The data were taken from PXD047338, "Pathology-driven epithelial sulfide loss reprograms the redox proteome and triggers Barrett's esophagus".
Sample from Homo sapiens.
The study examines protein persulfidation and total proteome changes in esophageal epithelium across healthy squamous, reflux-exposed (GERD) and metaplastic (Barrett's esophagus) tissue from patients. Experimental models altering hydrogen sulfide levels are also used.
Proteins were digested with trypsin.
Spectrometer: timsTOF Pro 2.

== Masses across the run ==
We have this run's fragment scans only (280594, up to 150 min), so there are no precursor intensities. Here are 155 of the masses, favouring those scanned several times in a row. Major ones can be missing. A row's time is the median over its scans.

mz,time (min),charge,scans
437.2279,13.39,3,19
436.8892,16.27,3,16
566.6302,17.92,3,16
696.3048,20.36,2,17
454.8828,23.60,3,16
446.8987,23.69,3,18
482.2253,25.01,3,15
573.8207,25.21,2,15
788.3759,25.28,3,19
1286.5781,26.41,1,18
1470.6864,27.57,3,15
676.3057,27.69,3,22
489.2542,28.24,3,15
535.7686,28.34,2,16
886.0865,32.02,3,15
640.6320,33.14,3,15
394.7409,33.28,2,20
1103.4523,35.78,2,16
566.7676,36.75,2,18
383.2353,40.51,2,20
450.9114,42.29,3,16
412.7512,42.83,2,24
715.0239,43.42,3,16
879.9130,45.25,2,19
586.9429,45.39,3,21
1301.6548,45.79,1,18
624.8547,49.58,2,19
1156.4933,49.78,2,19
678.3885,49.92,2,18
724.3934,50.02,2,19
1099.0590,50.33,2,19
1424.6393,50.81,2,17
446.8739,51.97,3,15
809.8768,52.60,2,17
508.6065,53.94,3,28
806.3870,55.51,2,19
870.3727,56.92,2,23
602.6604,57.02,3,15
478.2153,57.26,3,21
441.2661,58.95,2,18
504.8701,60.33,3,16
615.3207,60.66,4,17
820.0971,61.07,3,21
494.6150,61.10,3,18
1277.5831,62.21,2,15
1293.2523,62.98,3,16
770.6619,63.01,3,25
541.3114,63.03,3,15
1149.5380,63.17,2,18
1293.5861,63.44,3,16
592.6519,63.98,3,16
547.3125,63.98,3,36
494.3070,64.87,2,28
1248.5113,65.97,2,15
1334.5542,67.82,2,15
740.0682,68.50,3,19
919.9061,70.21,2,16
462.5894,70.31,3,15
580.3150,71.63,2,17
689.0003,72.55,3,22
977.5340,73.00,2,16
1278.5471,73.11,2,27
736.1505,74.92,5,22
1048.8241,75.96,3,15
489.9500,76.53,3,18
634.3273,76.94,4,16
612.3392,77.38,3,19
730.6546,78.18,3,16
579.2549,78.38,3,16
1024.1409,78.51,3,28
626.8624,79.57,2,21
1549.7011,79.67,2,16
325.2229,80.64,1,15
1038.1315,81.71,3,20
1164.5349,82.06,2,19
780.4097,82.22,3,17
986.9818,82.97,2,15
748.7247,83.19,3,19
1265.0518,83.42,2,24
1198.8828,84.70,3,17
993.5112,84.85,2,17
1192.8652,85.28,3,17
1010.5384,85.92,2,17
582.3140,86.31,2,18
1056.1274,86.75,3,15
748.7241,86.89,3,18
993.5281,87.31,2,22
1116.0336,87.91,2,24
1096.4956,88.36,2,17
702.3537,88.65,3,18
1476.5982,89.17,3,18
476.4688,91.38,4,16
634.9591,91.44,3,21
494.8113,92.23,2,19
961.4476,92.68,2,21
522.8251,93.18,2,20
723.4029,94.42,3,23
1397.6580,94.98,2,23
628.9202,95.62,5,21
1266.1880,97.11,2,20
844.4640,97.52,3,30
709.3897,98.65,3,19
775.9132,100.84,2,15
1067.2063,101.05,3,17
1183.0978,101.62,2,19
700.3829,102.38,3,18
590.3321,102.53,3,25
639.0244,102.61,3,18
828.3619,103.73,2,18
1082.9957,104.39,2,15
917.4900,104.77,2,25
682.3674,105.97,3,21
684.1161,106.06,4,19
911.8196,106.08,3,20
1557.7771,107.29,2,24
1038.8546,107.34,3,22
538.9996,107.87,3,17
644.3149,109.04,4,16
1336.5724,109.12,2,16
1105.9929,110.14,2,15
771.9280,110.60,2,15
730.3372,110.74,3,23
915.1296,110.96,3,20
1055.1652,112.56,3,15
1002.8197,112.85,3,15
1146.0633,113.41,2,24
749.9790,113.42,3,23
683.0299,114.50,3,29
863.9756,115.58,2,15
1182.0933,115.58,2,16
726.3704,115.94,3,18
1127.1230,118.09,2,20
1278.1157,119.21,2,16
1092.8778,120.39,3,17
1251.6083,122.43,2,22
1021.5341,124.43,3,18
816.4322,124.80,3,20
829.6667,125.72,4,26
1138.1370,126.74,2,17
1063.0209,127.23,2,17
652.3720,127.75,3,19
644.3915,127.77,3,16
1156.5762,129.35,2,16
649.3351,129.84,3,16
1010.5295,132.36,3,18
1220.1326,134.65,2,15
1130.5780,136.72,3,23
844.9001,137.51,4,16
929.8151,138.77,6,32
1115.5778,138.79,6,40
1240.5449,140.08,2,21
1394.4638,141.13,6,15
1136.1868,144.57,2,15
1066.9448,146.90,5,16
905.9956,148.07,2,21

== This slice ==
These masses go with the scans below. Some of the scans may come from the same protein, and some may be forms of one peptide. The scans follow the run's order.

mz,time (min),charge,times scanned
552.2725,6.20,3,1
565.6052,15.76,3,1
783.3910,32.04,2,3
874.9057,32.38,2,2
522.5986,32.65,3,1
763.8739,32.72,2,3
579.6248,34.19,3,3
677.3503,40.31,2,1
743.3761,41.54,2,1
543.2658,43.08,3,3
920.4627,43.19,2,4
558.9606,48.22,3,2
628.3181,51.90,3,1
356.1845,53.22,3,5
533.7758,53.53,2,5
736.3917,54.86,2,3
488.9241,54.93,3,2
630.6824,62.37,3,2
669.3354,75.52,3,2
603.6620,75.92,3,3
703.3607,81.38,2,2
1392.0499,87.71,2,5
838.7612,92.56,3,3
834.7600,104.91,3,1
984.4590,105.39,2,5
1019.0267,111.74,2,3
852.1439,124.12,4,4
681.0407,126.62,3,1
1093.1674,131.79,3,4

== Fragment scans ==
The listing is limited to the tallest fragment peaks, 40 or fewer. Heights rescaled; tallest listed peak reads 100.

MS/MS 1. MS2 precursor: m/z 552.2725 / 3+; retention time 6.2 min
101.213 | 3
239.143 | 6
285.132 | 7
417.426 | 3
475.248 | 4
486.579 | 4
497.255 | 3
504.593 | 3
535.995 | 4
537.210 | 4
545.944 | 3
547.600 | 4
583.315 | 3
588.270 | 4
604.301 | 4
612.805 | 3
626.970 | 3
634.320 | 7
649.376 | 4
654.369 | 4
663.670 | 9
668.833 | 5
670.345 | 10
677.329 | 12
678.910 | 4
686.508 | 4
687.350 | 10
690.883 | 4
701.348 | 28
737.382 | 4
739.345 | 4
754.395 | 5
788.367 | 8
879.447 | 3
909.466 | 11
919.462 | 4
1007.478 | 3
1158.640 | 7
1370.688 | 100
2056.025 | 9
Marked peaks: 604.30: y5, 701.35: y6, 788.37: y7, 1370.69: y12, 285.13: b2, 739.35: b6, 677.33: y12-NH3 2+, 583.32: PDKNK internal, 670.35: PDKNKS internal
Best hit: FHPDKNKSPQAEEK (confidence 0.90)

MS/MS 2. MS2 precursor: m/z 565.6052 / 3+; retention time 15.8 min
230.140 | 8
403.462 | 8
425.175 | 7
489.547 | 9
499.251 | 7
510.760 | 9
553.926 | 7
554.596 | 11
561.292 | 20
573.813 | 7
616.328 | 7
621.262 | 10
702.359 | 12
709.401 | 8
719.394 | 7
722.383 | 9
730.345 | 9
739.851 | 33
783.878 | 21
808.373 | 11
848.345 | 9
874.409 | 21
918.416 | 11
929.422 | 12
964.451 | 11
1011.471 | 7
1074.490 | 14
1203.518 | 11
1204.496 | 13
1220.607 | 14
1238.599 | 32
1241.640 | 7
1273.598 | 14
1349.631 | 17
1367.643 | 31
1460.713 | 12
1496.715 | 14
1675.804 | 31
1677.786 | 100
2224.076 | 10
Marked peaks: 1011.47: y8, 1238.60: y10, 1367.64: y11, 783.88: y13 2+, 1220.61: y10-H2O, 1349.63: y11-H2O, 739.85: y12-NH3 2+, 918.42: b8-H2O, 1273.60: b11-H2O
Best hit: QAQENLHDQVQEQK (confidence 0.90)

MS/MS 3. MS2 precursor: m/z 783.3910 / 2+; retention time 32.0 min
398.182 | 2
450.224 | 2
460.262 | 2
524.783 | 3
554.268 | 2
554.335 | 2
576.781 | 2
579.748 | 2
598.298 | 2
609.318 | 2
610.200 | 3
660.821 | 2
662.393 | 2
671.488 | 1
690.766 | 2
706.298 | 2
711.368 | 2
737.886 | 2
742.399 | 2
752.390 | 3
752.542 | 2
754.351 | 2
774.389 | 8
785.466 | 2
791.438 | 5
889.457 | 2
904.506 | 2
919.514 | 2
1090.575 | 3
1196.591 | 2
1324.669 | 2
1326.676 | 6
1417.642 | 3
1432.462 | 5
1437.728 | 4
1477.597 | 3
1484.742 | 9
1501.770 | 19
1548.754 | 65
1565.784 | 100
Marked peaks: 450.22: y4, 662.39: y6, 791.44: y7, 919.51: y8, 460.26: y8 2+, 524.78: y9 2+, 598.30: y10 2+, 1437.73: y12, 711.37: b6-CH4SO, 774.39: parent-H2O 2+, 1565.78: parent
Best hit: QLEM[Oxidation]EKEIVSSTR (confidence 0.90)

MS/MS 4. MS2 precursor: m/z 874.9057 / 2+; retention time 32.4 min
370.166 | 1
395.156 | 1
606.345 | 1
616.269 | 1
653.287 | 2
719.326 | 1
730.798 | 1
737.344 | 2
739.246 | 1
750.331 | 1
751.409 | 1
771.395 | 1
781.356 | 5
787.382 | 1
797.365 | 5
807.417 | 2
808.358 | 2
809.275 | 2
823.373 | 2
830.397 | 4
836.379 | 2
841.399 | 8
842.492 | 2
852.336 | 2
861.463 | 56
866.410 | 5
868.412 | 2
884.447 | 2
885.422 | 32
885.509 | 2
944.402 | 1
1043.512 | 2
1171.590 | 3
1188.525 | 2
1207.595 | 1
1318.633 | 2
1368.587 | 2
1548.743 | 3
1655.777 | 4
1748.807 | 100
Marked peaks: 1171.59: y10, 1318.63: y11, 1548.74: y13, 1368.59: b12, 1188.53: b11-NH3, 866.41: parent-NH3 2+, 1748.81: parent
Best hit: EAETFKEQGNAYYAK (confidence 0.90)

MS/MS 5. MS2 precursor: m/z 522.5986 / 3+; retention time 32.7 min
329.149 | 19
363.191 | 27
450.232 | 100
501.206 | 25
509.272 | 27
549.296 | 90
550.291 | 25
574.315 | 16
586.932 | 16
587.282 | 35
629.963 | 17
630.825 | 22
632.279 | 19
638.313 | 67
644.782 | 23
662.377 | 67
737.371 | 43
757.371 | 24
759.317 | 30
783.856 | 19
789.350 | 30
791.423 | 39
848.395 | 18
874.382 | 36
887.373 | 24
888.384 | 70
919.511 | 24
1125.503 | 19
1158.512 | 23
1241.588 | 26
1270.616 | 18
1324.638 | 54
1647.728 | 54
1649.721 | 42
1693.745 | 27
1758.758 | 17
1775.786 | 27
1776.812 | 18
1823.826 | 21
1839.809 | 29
The same neutral mass as scan 3, at another charge. The peaks in common include that scan's y4, y6, y7 and y8.
Marked peaks: 450.23: y4, 549.30: y5, 662.38: y6, 791.42: y7, 919.51: y8, 1324.64: y11, 501.21: b4-NH3, 887.37: b7-NH3
Best hit: QLEM[Oxidation]EKEIVSSTR (confidence 0.99)
Looks chimeric with: LAEQAERYDEM[Oxidation]VESM[Oxidation]KK (4+, m/z 522.99): 509.27: y4, 638.31: y5, 1647.73: y13, 1775.79: y14

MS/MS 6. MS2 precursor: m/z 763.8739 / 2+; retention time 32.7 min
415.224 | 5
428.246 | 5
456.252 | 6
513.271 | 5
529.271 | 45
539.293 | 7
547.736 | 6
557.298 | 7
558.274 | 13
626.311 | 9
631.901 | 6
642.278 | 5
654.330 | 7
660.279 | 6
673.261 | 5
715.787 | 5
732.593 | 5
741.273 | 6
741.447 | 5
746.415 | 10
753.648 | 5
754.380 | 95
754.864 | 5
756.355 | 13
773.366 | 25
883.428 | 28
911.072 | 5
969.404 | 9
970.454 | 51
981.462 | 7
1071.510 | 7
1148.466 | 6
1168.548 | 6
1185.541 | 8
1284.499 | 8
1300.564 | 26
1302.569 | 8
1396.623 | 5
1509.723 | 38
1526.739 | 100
Marked peaks: 529.27: y5, 754.38: y7, 883.43: y8, 970.45: y9, 1071.51: y10, 1185.54: y11, 1300.56: y12, 456.25: b4, 557.30: b5, 773.37: b7, 642.28: y12-NH3 2+, 1396.62: y13-NH3, 539.29: b5-H2O, 626.31: b6-H2O, 756.36: b7-NH3, 981.46: b9-NH3, 428.25: a4, 754.86: parent-H2O 2+, 1526.74: parent
Best hit: ILDNTSEPQPGEAR (confidence 0.99)

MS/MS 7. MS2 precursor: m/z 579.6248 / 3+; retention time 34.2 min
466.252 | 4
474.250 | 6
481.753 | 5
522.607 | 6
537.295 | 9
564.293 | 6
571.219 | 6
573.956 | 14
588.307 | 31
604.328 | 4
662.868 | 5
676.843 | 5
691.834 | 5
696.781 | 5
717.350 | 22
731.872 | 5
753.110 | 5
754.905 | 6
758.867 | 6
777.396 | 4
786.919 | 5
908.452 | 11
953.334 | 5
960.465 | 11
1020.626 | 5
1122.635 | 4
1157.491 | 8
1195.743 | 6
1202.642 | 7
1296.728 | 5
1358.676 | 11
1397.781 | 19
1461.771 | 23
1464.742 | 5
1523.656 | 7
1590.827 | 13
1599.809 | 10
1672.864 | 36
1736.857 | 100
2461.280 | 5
Marked peaks: 588.31: y5, 717.35: y6, 960.47: y8, 1461.77: y12, 777.40: b6, 1296.73: y11-H2O, 1736.86: parent
Best hit: M[Oxidation]QM[Oxidation]LKLDKENAIDR (confidence 0.45); alternatively M[Oxidation]QM[Oxidation]LKLDKENALDR (confidence 0.45)

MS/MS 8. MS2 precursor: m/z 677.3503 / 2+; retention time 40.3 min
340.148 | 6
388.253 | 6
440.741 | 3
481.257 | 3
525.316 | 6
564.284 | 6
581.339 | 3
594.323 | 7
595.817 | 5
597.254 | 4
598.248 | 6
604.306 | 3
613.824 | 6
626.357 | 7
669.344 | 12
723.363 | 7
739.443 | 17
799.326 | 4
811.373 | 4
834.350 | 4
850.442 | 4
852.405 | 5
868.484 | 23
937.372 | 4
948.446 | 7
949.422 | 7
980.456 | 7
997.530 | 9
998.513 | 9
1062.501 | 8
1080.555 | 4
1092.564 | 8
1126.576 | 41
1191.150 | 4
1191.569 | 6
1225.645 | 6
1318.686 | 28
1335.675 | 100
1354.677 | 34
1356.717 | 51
Marked peaks: 388.25: y3, 525.32: y4, 626.36: y5, 739.44: y6, 868.48: y7, 997.53: y8, 1126.58: y9, 1225.65: y10, 604.31: b10 2+, 340.15: b3-NH3, 597.25: b5-H2O, 811.37: b7-H2O, 948.45: b8-H2O, 949.42: b8-NH3, 1062.50: b9-NH3
Best hit: QVEEELTHLQK (confidence 0.99)

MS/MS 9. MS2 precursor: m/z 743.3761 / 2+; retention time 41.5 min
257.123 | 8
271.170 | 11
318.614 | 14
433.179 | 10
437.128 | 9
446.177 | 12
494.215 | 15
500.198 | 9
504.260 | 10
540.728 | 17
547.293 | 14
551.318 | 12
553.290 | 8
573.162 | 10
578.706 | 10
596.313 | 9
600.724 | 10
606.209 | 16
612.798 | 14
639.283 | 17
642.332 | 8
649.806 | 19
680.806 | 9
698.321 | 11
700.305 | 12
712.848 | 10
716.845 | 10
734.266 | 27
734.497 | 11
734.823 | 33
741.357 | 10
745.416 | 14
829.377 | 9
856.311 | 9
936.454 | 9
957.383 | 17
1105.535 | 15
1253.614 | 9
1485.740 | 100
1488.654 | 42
Marked peaks: nothing assigned
Best hit: unidentified

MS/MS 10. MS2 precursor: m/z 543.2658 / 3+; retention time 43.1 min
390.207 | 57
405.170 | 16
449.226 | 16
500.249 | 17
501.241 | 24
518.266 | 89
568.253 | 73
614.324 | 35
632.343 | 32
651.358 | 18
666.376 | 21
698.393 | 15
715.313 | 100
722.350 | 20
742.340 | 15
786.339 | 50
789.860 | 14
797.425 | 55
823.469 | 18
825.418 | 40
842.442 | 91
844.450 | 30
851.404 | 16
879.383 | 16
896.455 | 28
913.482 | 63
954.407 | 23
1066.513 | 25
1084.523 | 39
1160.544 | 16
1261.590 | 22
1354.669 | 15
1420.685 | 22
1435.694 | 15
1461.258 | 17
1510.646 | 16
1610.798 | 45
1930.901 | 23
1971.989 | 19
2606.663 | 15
Marked peaks: 390.21: y3, 518.27: y4, 842.44: y7, 913.48: y8, 715.31: b5, 786.34: b6, 500.25: y4-H2O, 501.24: y4-NH3, 614.32: y5-NH3, 825.42: y7-NH3, 896.46: y8-NH3, 1435.69: y12-CH4SO, 722.35: b6-CH4SO
Best hit: KYEM[Oxidation]FAQT[Dehydrated]LQQSR (confidence 0.40)

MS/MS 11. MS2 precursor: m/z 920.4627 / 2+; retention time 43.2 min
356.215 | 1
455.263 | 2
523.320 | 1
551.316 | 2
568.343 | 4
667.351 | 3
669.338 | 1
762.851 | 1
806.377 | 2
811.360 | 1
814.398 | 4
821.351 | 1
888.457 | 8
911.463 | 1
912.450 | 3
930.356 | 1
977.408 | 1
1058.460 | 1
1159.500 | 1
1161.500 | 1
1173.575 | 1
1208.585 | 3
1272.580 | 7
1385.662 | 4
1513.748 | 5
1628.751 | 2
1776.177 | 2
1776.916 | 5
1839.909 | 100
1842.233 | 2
Marked peaks: 667.35: y6, 1058.46: y9, 1159.50: y10, 1272.58: y11, 1385.66: y12, 1513.75: y13, 814.40: y14 2+, 455.26: b4, 568.34: b5, 1173.58: b10, 1208.59: y11-CH4SO, 551.32: b5-NH3, 911.46: parent-H2O 2+
Best hit: VINQILTEM[Oxidation]DGM[Oxidation]STKK (confidence 0.90)

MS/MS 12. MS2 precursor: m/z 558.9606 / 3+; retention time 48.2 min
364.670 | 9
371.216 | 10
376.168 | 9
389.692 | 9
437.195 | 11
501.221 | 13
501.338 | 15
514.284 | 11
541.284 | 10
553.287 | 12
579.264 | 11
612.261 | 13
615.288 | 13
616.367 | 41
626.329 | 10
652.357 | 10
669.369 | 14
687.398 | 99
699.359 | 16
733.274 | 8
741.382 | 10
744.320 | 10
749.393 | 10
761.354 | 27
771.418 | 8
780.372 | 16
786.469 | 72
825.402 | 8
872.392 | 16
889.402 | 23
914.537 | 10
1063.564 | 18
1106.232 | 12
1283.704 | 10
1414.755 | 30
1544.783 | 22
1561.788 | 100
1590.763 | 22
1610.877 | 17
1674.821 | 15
Marked peaks: 501.34: y4, 616.37: y5, 687.40: y6, 786.47: y7, 914.54: y8, 1414.76: y12, 1561.79: y13, 761.35: b6, 889.40: b7, 699.36: y12-NH3 2+, 1544.78: y13-NH3, 615.29: b5-H2O, 744.32: b6-NH3, 872.39: b7-NH3, 579.26: b10-NH3 2+, 553.29: parent-NH3 3+
Best hit: LM[Oxidation]DKEQQVADLQLK (confidence 0.99)

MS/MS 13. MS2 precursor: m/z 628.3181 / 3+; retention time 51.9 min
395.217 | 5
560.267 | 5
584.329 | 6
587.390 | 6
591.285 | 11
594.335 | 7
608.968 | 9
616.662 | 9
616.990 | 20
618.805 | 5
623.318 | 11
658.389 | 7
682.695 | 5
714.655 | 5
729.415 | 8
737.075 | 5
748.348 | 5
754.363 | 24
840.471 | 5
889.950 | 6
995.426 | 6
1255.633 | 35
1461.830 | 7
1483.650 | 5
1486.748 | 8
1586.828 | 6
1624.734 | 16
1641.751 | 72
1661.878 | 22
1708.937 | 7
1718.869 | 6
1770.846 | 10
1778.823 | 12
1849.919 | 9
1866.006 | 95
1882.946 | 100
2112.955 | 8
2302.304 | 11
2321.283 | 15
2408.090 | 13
Marked peaks: 754.36: y6, 1641.75: y14, 1624.73: y14-NH3
Best hit: LKGTEDELDKYSEDLK (confidence 0.60)

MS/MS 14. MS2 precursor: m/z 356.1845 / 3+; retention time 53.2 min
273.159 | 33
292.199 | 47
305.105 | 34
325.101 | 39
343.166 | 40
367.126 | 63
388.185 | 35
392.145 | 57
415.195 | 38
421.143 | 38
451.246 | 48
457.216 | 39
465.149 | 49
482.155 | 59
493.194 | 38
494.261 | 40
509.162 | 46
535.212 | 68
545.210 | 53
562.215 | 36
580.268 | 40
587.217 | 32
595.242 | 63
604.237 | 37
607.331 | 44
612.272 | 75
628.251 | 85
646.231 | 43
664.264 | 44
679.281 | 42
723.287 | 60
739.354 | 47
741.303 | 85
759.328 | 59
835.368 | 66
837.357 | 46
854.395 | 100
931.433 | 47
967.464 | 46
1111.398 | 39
Marked peaks: 854.40: y7, 967.46: y8, 837.36: y7-NH3
Best hit: VLM[Oxidation]SM[Oxidation]QGLR (confidence 0.90)

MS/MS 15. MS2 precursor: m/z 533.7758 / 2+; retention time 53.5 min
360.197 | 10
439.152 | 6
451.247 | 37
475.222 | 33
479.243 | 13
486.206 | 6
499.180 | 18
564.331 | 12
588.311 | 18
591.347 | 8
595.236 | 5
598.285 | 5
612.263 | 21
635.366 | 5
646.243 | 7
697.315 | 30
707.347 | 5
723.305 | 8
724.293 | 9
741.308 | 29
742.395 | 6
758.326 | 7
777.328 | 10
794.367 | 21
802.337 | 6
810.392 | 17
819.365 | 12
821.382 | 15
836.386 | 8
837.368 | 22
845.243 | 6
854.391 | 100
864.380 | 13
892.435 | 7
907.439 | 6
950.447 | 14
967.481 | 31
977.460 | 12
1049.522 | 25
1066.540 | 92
Marked peaks: 707.35: y6, 854.39: y7, 967.48: y8, 360.20: b3, 892.44: b8, 836.39: y7-H2O, 837.37: y7-NH3, 950.45: y8-NH3, 1066.54: parent
Best hit: VLM[Oxidation]SM[Oxidation]QGLR (confidence 0.90)

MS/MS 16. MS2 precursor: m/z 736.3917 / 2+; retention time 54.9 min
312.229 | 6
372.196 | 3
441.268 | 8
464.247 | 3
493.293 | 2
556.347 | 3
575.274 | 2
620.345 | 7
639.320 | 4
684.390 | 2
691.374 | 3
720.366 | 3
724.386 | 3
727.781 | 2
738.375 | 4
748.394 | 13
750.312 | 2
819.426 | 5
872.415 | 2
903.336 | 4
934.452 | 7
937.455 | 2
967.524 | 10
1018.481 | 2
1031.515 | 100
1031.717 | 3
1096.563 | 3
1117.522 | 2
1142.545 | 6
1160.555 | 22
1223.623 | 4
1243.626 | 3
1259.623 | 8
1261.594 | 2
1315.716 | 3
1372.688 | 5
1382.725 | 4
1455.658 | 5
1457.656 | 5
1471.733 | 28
Marked peaks: 464.25: y4, 620.35: y6, 691.37: y7, 748.39: y8, 819.43: y9, 934.45: y10, 1031.52: y11, 1160.56: y12, 1259.62: y13, 1372.69: y14, 312.23: b3, 441.27: b4, 724.39: b7, 1096.56: y12-CH4SO, 1142.55: y12-H2O
Best hit: VLVEPDAGAGVAVM[Oxidation]K (confidence 0.99)

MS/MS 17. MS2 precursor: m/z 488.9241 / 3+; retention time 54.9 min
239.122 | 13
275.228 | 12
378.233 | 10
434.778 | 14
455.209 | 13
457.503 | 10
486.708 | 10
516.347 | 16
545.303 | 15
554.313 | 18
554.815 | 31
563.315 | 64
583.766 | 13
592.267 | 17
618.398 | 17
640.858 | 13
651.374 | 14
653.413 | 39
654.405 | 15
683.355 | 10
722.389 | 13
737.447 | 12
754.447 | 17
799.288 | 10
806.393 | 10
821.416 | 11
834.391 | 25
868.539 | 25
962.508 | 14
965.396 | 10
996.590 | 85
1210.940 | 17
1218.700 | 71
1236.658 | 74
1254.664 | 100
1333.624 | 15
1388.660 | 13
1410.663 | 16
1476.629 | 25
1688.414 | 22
Marked peaks: 516.35: y4, 653.41: y5, 754.45: y6, 996.59: y8, 563.32: y9 2+, 1254.66: y10, 554.31: y9-H2O 2+, 1236.66: y10-H2O
Best hit: [Gln->pyro-Glu]-QVEEELTHLQKK (confidence 0.99)

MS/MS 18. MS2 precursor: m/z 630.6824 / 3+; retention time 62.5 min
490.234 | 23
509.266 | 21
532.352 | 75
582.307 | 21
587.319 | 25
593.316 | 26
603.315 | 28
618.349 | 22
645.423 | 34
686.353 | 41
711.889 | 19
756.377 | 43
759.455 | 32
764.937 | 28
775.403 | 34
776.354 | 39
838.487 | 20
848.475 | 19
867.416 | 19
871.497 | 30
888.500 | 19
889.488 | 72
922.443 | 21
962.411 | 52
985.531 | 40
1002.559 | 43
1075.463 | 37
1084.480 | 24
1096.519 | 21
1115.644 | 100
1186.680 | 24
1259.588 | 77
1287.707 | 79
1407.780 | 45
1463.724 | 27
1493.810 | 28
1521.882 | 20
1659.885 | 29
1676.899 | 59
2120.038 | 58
Marked peaks: 532.35: y5, 645.42: y6, 1002.56: y9, 1115.64: y10, 1186.68: y11, 1287.71: y12, 764.94: y14 2+, 490.23: b4, 603.32: b5, 775.40: b7, 888.50: b8, 871.50: y8-NH3, 985.53: y9-NH3, 686.35: b6-H2O
Best hit: LTM[Oxidation]QITALNENLGTVKK (confidence 0.99)

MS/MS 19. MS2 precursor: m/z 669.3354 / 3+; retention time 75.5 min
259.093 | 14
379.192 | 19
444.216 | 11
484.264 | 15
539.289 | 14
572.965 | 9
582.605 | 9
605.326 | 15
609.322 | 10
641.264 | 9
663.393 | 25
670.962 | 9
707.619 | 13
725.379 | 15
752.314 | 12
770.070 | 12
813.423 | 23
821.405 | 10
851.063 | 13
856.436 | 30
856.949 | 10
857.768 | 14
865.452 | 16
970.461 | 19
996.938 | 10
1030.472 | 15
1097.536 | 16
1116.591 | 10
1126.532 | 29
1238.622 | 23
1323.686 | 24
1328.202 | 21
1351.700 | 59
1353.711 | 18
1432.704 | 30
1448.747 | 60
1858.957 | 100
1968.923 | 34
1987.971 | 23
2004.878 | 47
Marked peaks: nothing assigned
Best hit: unidentified

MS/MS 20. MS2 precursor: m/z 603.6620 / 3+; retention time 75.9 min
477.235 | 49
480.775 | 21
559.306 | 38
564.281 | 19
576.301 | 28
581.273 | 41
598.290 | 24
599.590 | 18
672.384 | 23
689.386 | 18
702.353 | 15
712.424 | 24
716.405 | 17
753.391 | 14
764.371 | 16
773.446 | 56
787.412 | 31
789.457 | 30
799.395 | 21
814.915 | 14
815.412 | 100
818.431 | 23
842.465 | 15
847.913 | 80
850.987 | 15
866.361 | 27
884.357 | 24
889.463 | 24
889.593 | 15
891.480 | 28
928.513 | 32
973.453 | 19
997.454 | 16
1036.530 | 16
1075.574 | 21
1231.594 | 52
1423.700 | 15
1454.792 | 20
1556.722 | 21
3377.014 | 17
Marked peaks: 559.31: y5, 672.38: y6, 773.45: y7, 689.39: b6, 818.43: b7, 889.46: b8, 1036.53: b9
Best hit: KFKEVGEAFTILSDPK (confidence 0.90)

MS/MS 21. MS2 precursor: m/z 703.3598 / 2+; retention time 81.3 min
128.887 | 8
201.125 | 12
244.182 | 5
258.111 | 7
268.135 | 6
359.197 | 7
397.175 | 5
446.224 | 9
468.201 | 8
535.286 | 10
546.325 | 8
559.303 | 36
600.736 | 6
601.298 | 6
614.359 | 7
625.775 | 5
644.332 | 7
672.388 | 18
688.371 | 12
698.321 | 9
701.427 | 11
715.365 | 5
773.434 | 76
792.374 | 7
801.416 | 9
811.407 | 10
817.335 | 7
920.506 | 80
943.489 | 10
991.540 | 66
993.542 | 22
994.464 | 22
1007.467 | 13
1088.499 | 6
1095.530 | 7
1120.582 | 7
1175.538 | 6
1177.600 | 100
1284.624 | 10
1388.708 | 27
Compared with scan 20, the neutral mass is about 403.26 Da lighter. The peaks in common include that scan's y5, y6 and y7.
Marked peaks: 359.20: y3, 446.22: y4, 559.30: y5, 672.39: y6, 773.43: y7, 920.51: y8, 991.54: y9, 1120.58: y10, 1177.60: y11, 397.18: b4-H2O, 468.20: b5-H2O, 201.13: a2
Best hit: EVGEAFTILSDPK (confidence 0.99)

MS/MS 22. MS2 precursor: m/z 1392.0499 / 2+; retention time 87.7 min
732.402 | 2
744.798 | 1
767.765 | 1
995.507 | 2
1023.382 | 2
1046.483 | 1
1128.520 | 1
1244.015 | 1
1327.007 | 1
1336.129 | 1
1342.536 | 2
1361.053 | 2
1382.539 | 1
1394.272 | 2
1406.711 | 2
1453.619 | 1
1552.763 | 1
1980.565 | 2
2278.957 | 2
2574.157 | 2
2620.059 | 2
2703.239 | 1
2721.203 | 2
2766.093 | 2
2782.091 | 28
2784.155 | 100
Marked peaks: 732.40: y6, 2620.06: y23, 1023.38: b9, 1244.02: y22-H2O 2+
Best hit: YDSGQDLDEEGM[Oxidation]NM[Oxidation]GDFDPNNIFK (confidence 0.60)

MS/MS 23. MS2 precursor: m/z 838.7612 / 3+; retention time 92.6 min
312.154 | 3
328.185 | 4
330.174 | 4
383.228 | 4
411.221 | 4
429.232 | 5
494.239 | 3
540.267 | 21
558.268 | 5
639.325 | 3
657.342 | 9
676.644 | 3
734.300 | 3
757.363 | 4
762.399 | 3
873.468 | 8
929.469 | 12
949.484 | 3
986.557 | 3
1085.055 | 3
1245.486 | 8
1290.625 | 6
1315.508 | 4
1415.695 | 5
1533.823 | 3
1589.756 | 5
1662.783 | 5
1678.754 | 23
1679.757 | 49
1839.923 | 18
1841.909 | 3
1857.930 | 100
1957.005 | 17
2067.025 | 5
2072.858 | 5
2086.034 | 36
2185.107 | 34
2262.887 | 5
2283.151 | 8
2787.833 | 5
Marked peaks: 873.47: y8, 986.56: y9, 1857.93: y16, 929.47: y16 2+, 1957.01: y17, 2086.03: y18, 2185.11: y19, 429.23: b4, 558.27: b5, 657.34: b6, 1415.70: y12-NH3, 1839.92: y16-H2O, 312.15: b3-H2O, 411.22: b4-H2O, 540.27: b5-H2O, 639.33: b6-H2O, 328.19: VVE internal
Best hit: ETVVEVPQVTW[Oxidation]EDIGGLEDVKR (confidence 0.35)

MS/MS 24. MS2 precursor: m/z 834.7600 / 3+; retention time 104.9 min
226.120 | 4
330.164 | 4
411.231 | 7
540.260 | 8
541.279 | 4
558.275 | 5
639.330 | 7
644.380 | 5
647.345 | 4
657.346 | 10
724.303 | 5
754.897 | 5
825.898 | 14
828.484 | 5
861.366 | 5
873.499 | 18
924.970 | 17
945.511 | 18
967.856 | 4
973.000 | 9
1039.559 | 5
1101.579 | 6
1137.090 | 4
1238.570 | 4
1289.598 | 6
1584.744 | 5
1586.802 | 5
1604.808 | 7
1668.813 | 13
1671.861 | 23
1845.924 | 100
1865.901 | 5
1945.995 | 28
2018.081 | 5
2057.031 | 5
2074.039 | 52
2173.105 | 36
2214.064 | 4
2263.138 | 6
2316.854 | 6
Marked peaks: 1101.58: y10, 1845.92: y16, 973.00: y17 2+, 2074.04: y18, 2173.11: y19, 330.16: b3, 558.28: b5, 657.35: b6, 540.26: b5-H2O, 639.33: b6-H2O, 1668.81: b15-H2O
Best hit: ETVVEVPQVTW[Trp->Kynurenin]EDIGGLEDVKR (confidence 0.35)

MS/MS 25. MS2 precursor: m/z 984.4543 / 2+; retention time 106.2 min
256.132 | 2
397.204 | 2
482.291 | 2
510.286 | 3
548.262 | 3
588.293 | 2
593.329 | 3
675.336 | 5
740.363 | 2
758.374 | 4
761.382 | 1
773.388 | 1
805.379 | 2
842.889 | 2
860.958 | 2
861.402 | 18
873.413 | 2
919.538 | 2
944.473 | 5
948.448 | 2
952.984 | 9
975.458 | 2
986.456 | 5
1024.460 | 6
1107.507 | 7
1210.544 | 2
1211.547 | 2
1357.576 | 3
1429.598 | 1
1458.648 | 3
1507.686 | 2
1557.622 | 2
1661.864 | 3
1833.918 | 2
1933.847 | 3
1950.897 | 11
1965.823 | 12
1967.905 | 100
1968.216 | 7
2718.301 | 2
Marked peaks: nothing assigned
Best hit: unassigned

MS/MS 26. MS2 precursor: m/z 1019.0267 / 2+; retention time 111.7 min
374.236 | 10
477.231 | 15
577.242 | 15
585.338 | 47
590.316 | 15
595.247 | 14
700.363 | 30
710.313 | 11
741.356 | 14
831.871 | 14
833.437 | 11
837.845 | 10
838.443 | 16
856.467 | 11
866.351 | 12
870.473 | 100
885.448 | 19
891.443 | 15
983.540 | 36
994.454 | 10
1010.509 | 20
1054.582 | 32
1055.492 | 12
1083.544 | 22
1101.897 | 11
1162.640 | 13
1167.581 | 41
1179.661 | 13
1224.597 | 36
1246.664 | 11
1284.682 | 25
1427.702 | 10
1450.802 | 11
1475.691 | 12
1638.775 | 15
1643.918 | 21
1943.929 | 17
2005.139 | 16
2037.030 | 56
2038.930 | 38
Marked peaks: 374.24: y3, 585.34: y5, 700.36: y6, 870.47: y8, 983.54: y9, 1054.58: y10, 1284.68: y12, 477.23: b4, 590.32: b5, 1167.58: b10, 1224.60: b11, 1010.51: parent-NH3 2+, 2037.03: parent
Best hit: LAYELYTEALGIDPNNIK (confidence 0.99)

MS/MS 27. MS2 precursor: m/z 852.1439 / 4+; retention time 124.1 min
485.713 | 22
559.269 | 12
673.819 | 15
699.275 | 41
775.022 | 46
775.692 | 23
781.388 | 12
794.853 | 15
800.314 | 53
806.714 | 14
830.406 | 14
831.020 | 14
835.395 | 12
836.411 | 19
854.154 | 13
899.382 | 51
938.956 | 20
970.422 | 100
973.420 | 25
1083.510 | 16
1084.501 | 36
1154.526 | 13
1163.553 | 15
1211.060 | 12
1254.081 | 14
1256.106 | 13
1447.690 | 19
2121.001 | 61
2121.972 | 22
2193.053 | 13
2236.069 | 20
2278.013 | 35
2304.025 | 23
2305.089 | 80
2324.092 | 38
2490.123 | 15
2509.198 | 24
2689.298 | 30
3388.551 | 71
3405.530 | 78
Marked peaks: 699.28: y5, 800.31: y6, 899.38: y7, 970.42: y8, 485.71: y8 2+, 1083.51: y9, 830.41: b14 2+, 2121.97: b18, 2236.07: b19, 775.02: b20 3+, 1254.08: b22 2+, 836.41: b22 3+, 2305.09: b20-H2O, 2490.12: b22-NH3, 2689.30: b24-H2O, 3405.53: parent
Best hit: KKMDLIDLEDETIDAEVM[Dioxidation]NSLAVTM[Oxidation]DDFR (confidence 0.35)

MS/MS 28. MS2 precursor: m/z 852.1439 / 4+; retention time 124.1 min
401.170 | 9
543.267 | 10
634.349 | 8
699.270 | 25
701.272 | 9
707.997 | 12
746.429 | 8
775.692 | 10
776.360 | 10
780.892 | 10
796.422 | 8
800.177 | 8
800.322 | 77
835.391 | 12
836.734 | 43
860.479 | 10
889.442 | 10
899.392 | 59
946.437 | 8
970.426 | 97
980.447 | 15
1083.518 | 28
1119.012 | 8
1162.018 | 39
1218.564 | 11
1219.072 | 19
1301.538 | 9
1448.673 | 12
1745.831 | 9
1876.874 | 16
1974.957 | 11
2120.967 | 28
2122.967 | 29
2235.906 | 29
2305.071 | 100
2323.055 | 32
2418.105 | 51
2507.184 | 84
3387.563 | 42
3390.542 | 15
Marked peaks: 699.27: y5, 800.32: y6, 899.39: y7, 970.43: y8, 1083.52: y9, 946.44: b16 2+, 708.00: b18 3+, 2323.06: b20, 1162.02: b20 2+, 1218.56: b21 2+, 2507.18: b22, 835.39: y7-CH4SO, 1745.83: b15-NH3, 2305.07: b20-H2O, 2418.11: b21-H2O, 1219.07: b21 2+ isotope
Best hit: KKM[Dioxidation]DLIDLEDETIDAEVMNSLAVTM[Oxidation]DDFR (confidence 0.25); alternatively KKMDLIDLEDETIDAEVM[Dioxidation]NSLAVTM[Oxidation]DDFR (confidence 0.05)

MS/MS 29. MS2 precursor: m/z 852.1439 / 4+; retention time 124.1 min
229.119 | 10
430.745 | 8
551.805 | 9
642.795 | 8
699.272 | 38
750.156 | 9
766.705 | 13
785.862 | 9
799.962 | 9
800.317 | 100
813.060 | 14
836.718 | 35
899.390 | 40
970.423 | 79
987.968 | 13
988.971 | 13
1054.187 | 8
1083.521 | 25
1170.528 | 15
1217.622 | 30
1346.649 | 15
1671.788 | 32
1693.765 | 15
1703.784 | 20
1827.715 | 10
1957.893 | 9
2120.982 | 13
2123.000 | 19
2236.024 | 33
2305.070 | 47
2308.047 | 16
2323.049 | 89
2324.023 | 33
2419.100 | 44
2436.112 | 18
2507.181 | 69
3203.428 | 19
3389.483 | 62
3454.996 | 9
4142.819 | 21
Marked peaks: 699.27: y5, 800.32: y6, 899.39: y7, 970.42: y8, 1083.52: y9, 1170.53: y10, 642.80: y11 2+, 2236.02: b19, 2323.05: b20, 2436.11: b21, 2507.18: b22, 2305.07: b20-H2O, 2419.10: b21-NH3, 229.12: DL internal
Best hit: KKM[Dioxidation]DLIDLEDETIDAEVMNSLAVTM[Oxidation]DDFR (confidence 0.20); alternatively KKMDLIDLEDETIDAEVM[Dioxidation]NSLAVTM[Oxidation]DDFR (confidence 0.15)

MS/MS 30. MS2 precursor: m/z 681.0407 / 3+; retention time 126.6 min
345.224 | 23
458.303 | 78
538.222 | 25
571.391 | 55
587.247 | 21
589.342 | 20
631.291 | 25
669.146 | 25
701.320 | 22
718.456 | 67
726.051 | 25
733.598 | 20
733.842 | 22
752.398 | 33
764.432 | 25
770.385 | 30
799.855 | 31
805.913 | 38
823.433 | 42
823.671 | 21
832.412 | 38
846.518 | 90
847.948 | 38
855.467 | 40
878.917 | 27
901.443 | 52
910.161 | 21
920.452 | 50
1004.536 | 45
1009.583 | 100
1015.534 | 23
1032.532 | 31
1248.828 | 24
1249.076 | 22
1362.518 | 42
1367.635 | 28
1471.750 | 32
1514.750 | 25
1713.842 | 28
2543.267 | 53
Marked peaks: 345.22: y3, 458.30: y4, 571.39: y5, 718.46: y6, 846.52: y7, 1009.58: y8, 832.41: b8, 1032.53: b10, 901.44: b9-H2O, 1004.54: a10
Best hit: KVAIDASM[Oxidation]SIYQFLIAVR (confidence 0.90)

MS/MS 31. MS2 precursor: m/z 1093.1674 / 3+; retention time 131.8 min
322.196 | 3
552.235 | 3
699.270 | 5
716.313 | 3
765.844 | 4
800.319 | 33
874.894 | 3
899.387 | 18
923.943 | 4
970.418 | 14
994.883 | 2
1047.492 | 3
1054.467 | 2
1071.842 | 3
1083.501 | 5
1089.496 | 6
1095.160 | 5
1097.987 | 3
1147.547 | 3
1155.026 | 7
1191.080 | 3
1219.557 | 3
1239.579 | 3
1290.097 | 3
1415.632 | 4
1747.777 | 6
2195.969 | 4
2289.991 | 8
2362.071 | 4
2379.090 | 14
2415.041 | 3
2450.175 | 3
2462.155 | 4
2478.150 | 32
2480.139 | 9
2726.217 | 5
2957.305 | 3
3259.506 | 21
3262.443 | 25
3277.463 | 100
Marked peaks: 552.24: y4, 699.27: y5, 800.32: y6, 899.39: y7, 970.42: y8, 1083.50: y9, 1415.63: y12, 1054.47: b18 2+, 1097.99: b19 2+, 2379.09: b21, 2478.15: b22, 1239.58: b22 2+, 1290.10: b23 2+, 2726.22: b24, 716.31: b12-NH3 2+, 2289.99: b20-H2O, 2362.07: b21-NH3, 3277.46: parent
Best hit: KM[Dioxidation]DLIDLEDETIDAEVMNSLAVTM[Oxidation]DDFR (confidence 0.25); alternatively KMDLIDLEDETIDAEVM[Dioxidation]NSLAVTM[Oxidation]DDFR (confidence 0.05)

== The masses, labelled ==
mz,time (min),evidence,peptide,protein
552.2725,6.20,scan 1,FHPDKNKSPQAEEK,DNAJB4
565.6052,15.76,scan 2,QAQENLHDQVQEQK,EEA1
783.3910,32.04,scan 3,QLEM[Oxidation]EKEIVSSTR,EEA1
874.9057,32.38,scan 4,EAETFKEQGNAYYAK,DNAJC7
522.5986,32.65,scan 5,QLEM[Oxidation]EKEIVSSTR,EEA1
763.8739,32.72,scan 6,ILDNTSEPQPGEAR,CPT1A
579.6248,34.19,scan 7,M[Oxidation]QM[Oxidation]LKLDKENAIDR (I or L uncertain),TPM4 (or a close relative)
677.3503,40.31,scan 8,QVEEELTHLQK,TPM4
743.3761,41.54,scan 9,unknown,-
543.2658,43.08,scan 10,KYEM[Oxidation]FAQT[Dehydrated]LQQSR (only a guess),"VCP, if the peptide is right"
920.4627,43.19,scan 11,VINQILTEM[Oxidation]DGM[Oxidation]STKK,VCP
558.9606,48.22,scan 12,LM[Oxidation]DKEQQVADLQLK,EEA1
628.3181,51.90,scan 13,LKGTEDELDKYSEDLK (uncertain),"TPM4, if the peptide is right"
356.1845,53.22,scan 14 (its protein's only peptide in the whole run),VLM[Oxidation]SM[Oxidation]QGLR,ZNF462 (or a close relative) (rests on one peptide)
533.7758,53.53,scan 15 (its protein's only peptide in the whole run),VLM[Oxidation]SM[Oxidation]QGLR,ZNF462 (or a close relative) (rests on one peptide)
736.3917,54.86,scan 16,VLVEPDAGAGVAVM[Oxidation]K,ECI1
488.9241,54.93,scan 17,[Gln->pyro-Glu]-QVEEELTHLQKK,TPM4
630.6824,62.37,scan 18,LTM[Oxidation]QITALNENLGTVKK,EEA1
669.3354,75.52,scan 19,unknown,-
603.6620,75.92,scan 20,KFKEVGEAFTILSDPK,DNAJC7
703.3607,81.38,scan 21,EVGEAFTILSDPK,DNAJC7
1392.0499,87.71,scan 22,YDSGQDLDEEGM[Oxidation]NM[Oxidation]GDFDPNNIFK (uncertain),"DNAJC7, if the peptide is right"
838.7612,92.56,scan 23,ETVVEVPQVTW[Oxidation]EDIGGLEDVKR (only a guess),"VCP, if the peptide is right"
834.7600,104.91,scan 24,ETVVEVPQVTW[Trp->Kynurenin]EDIGGLEDVKR (only a guess),"VCP, if the peptide is right"
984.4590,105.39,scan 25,unknown,-
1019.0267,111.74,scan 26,LAYELYTEALGIDPNNIK,DNAJC7
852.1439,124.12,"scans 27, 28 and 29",KKMDLIDLEDETIDAEVM[Dioxidation]NSLAVTM[Oxidation]DDFR (only a guess),"VCP, if the peptide is right"
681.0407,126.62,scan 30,KVAIDASM[Oxidation]SIYQFLIAVR,FEN1
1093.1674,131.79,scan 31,KM[Dioxidation]DLIDLEDETIDAEVMNSLAVTM[Oxidation]DDFR (only a guess),"VCP, if the peptide is right"

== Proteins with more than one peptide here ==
- Scans 2, 3, 5, 12 and 18: 4 peptides of Early endosome antigen 1 (EEA1, Q15075). These scans cover residues 448-461, 593-606, 773-785 and 1239-1255 of its 1411 residues.
- Scans 4, 20, 21 and 26: 4 peptides of DnaJ homolog subfamily C member 7 (DNAJC7, Q99615). These scans cover residues 27-41, 274-291 and 427-442 of its 494 residues. Scan 22 may belong here too.
- Scans 7, 8 and 17: 3 peptides of Isoform 2 of Tropomyosin alpha-4 chain (TPM4, P67936-2). These scans cover residues 8-21 and 38-49 of its 284 residues. 1 of the peptides could also come from a close relative. Scan 13 may belong here too.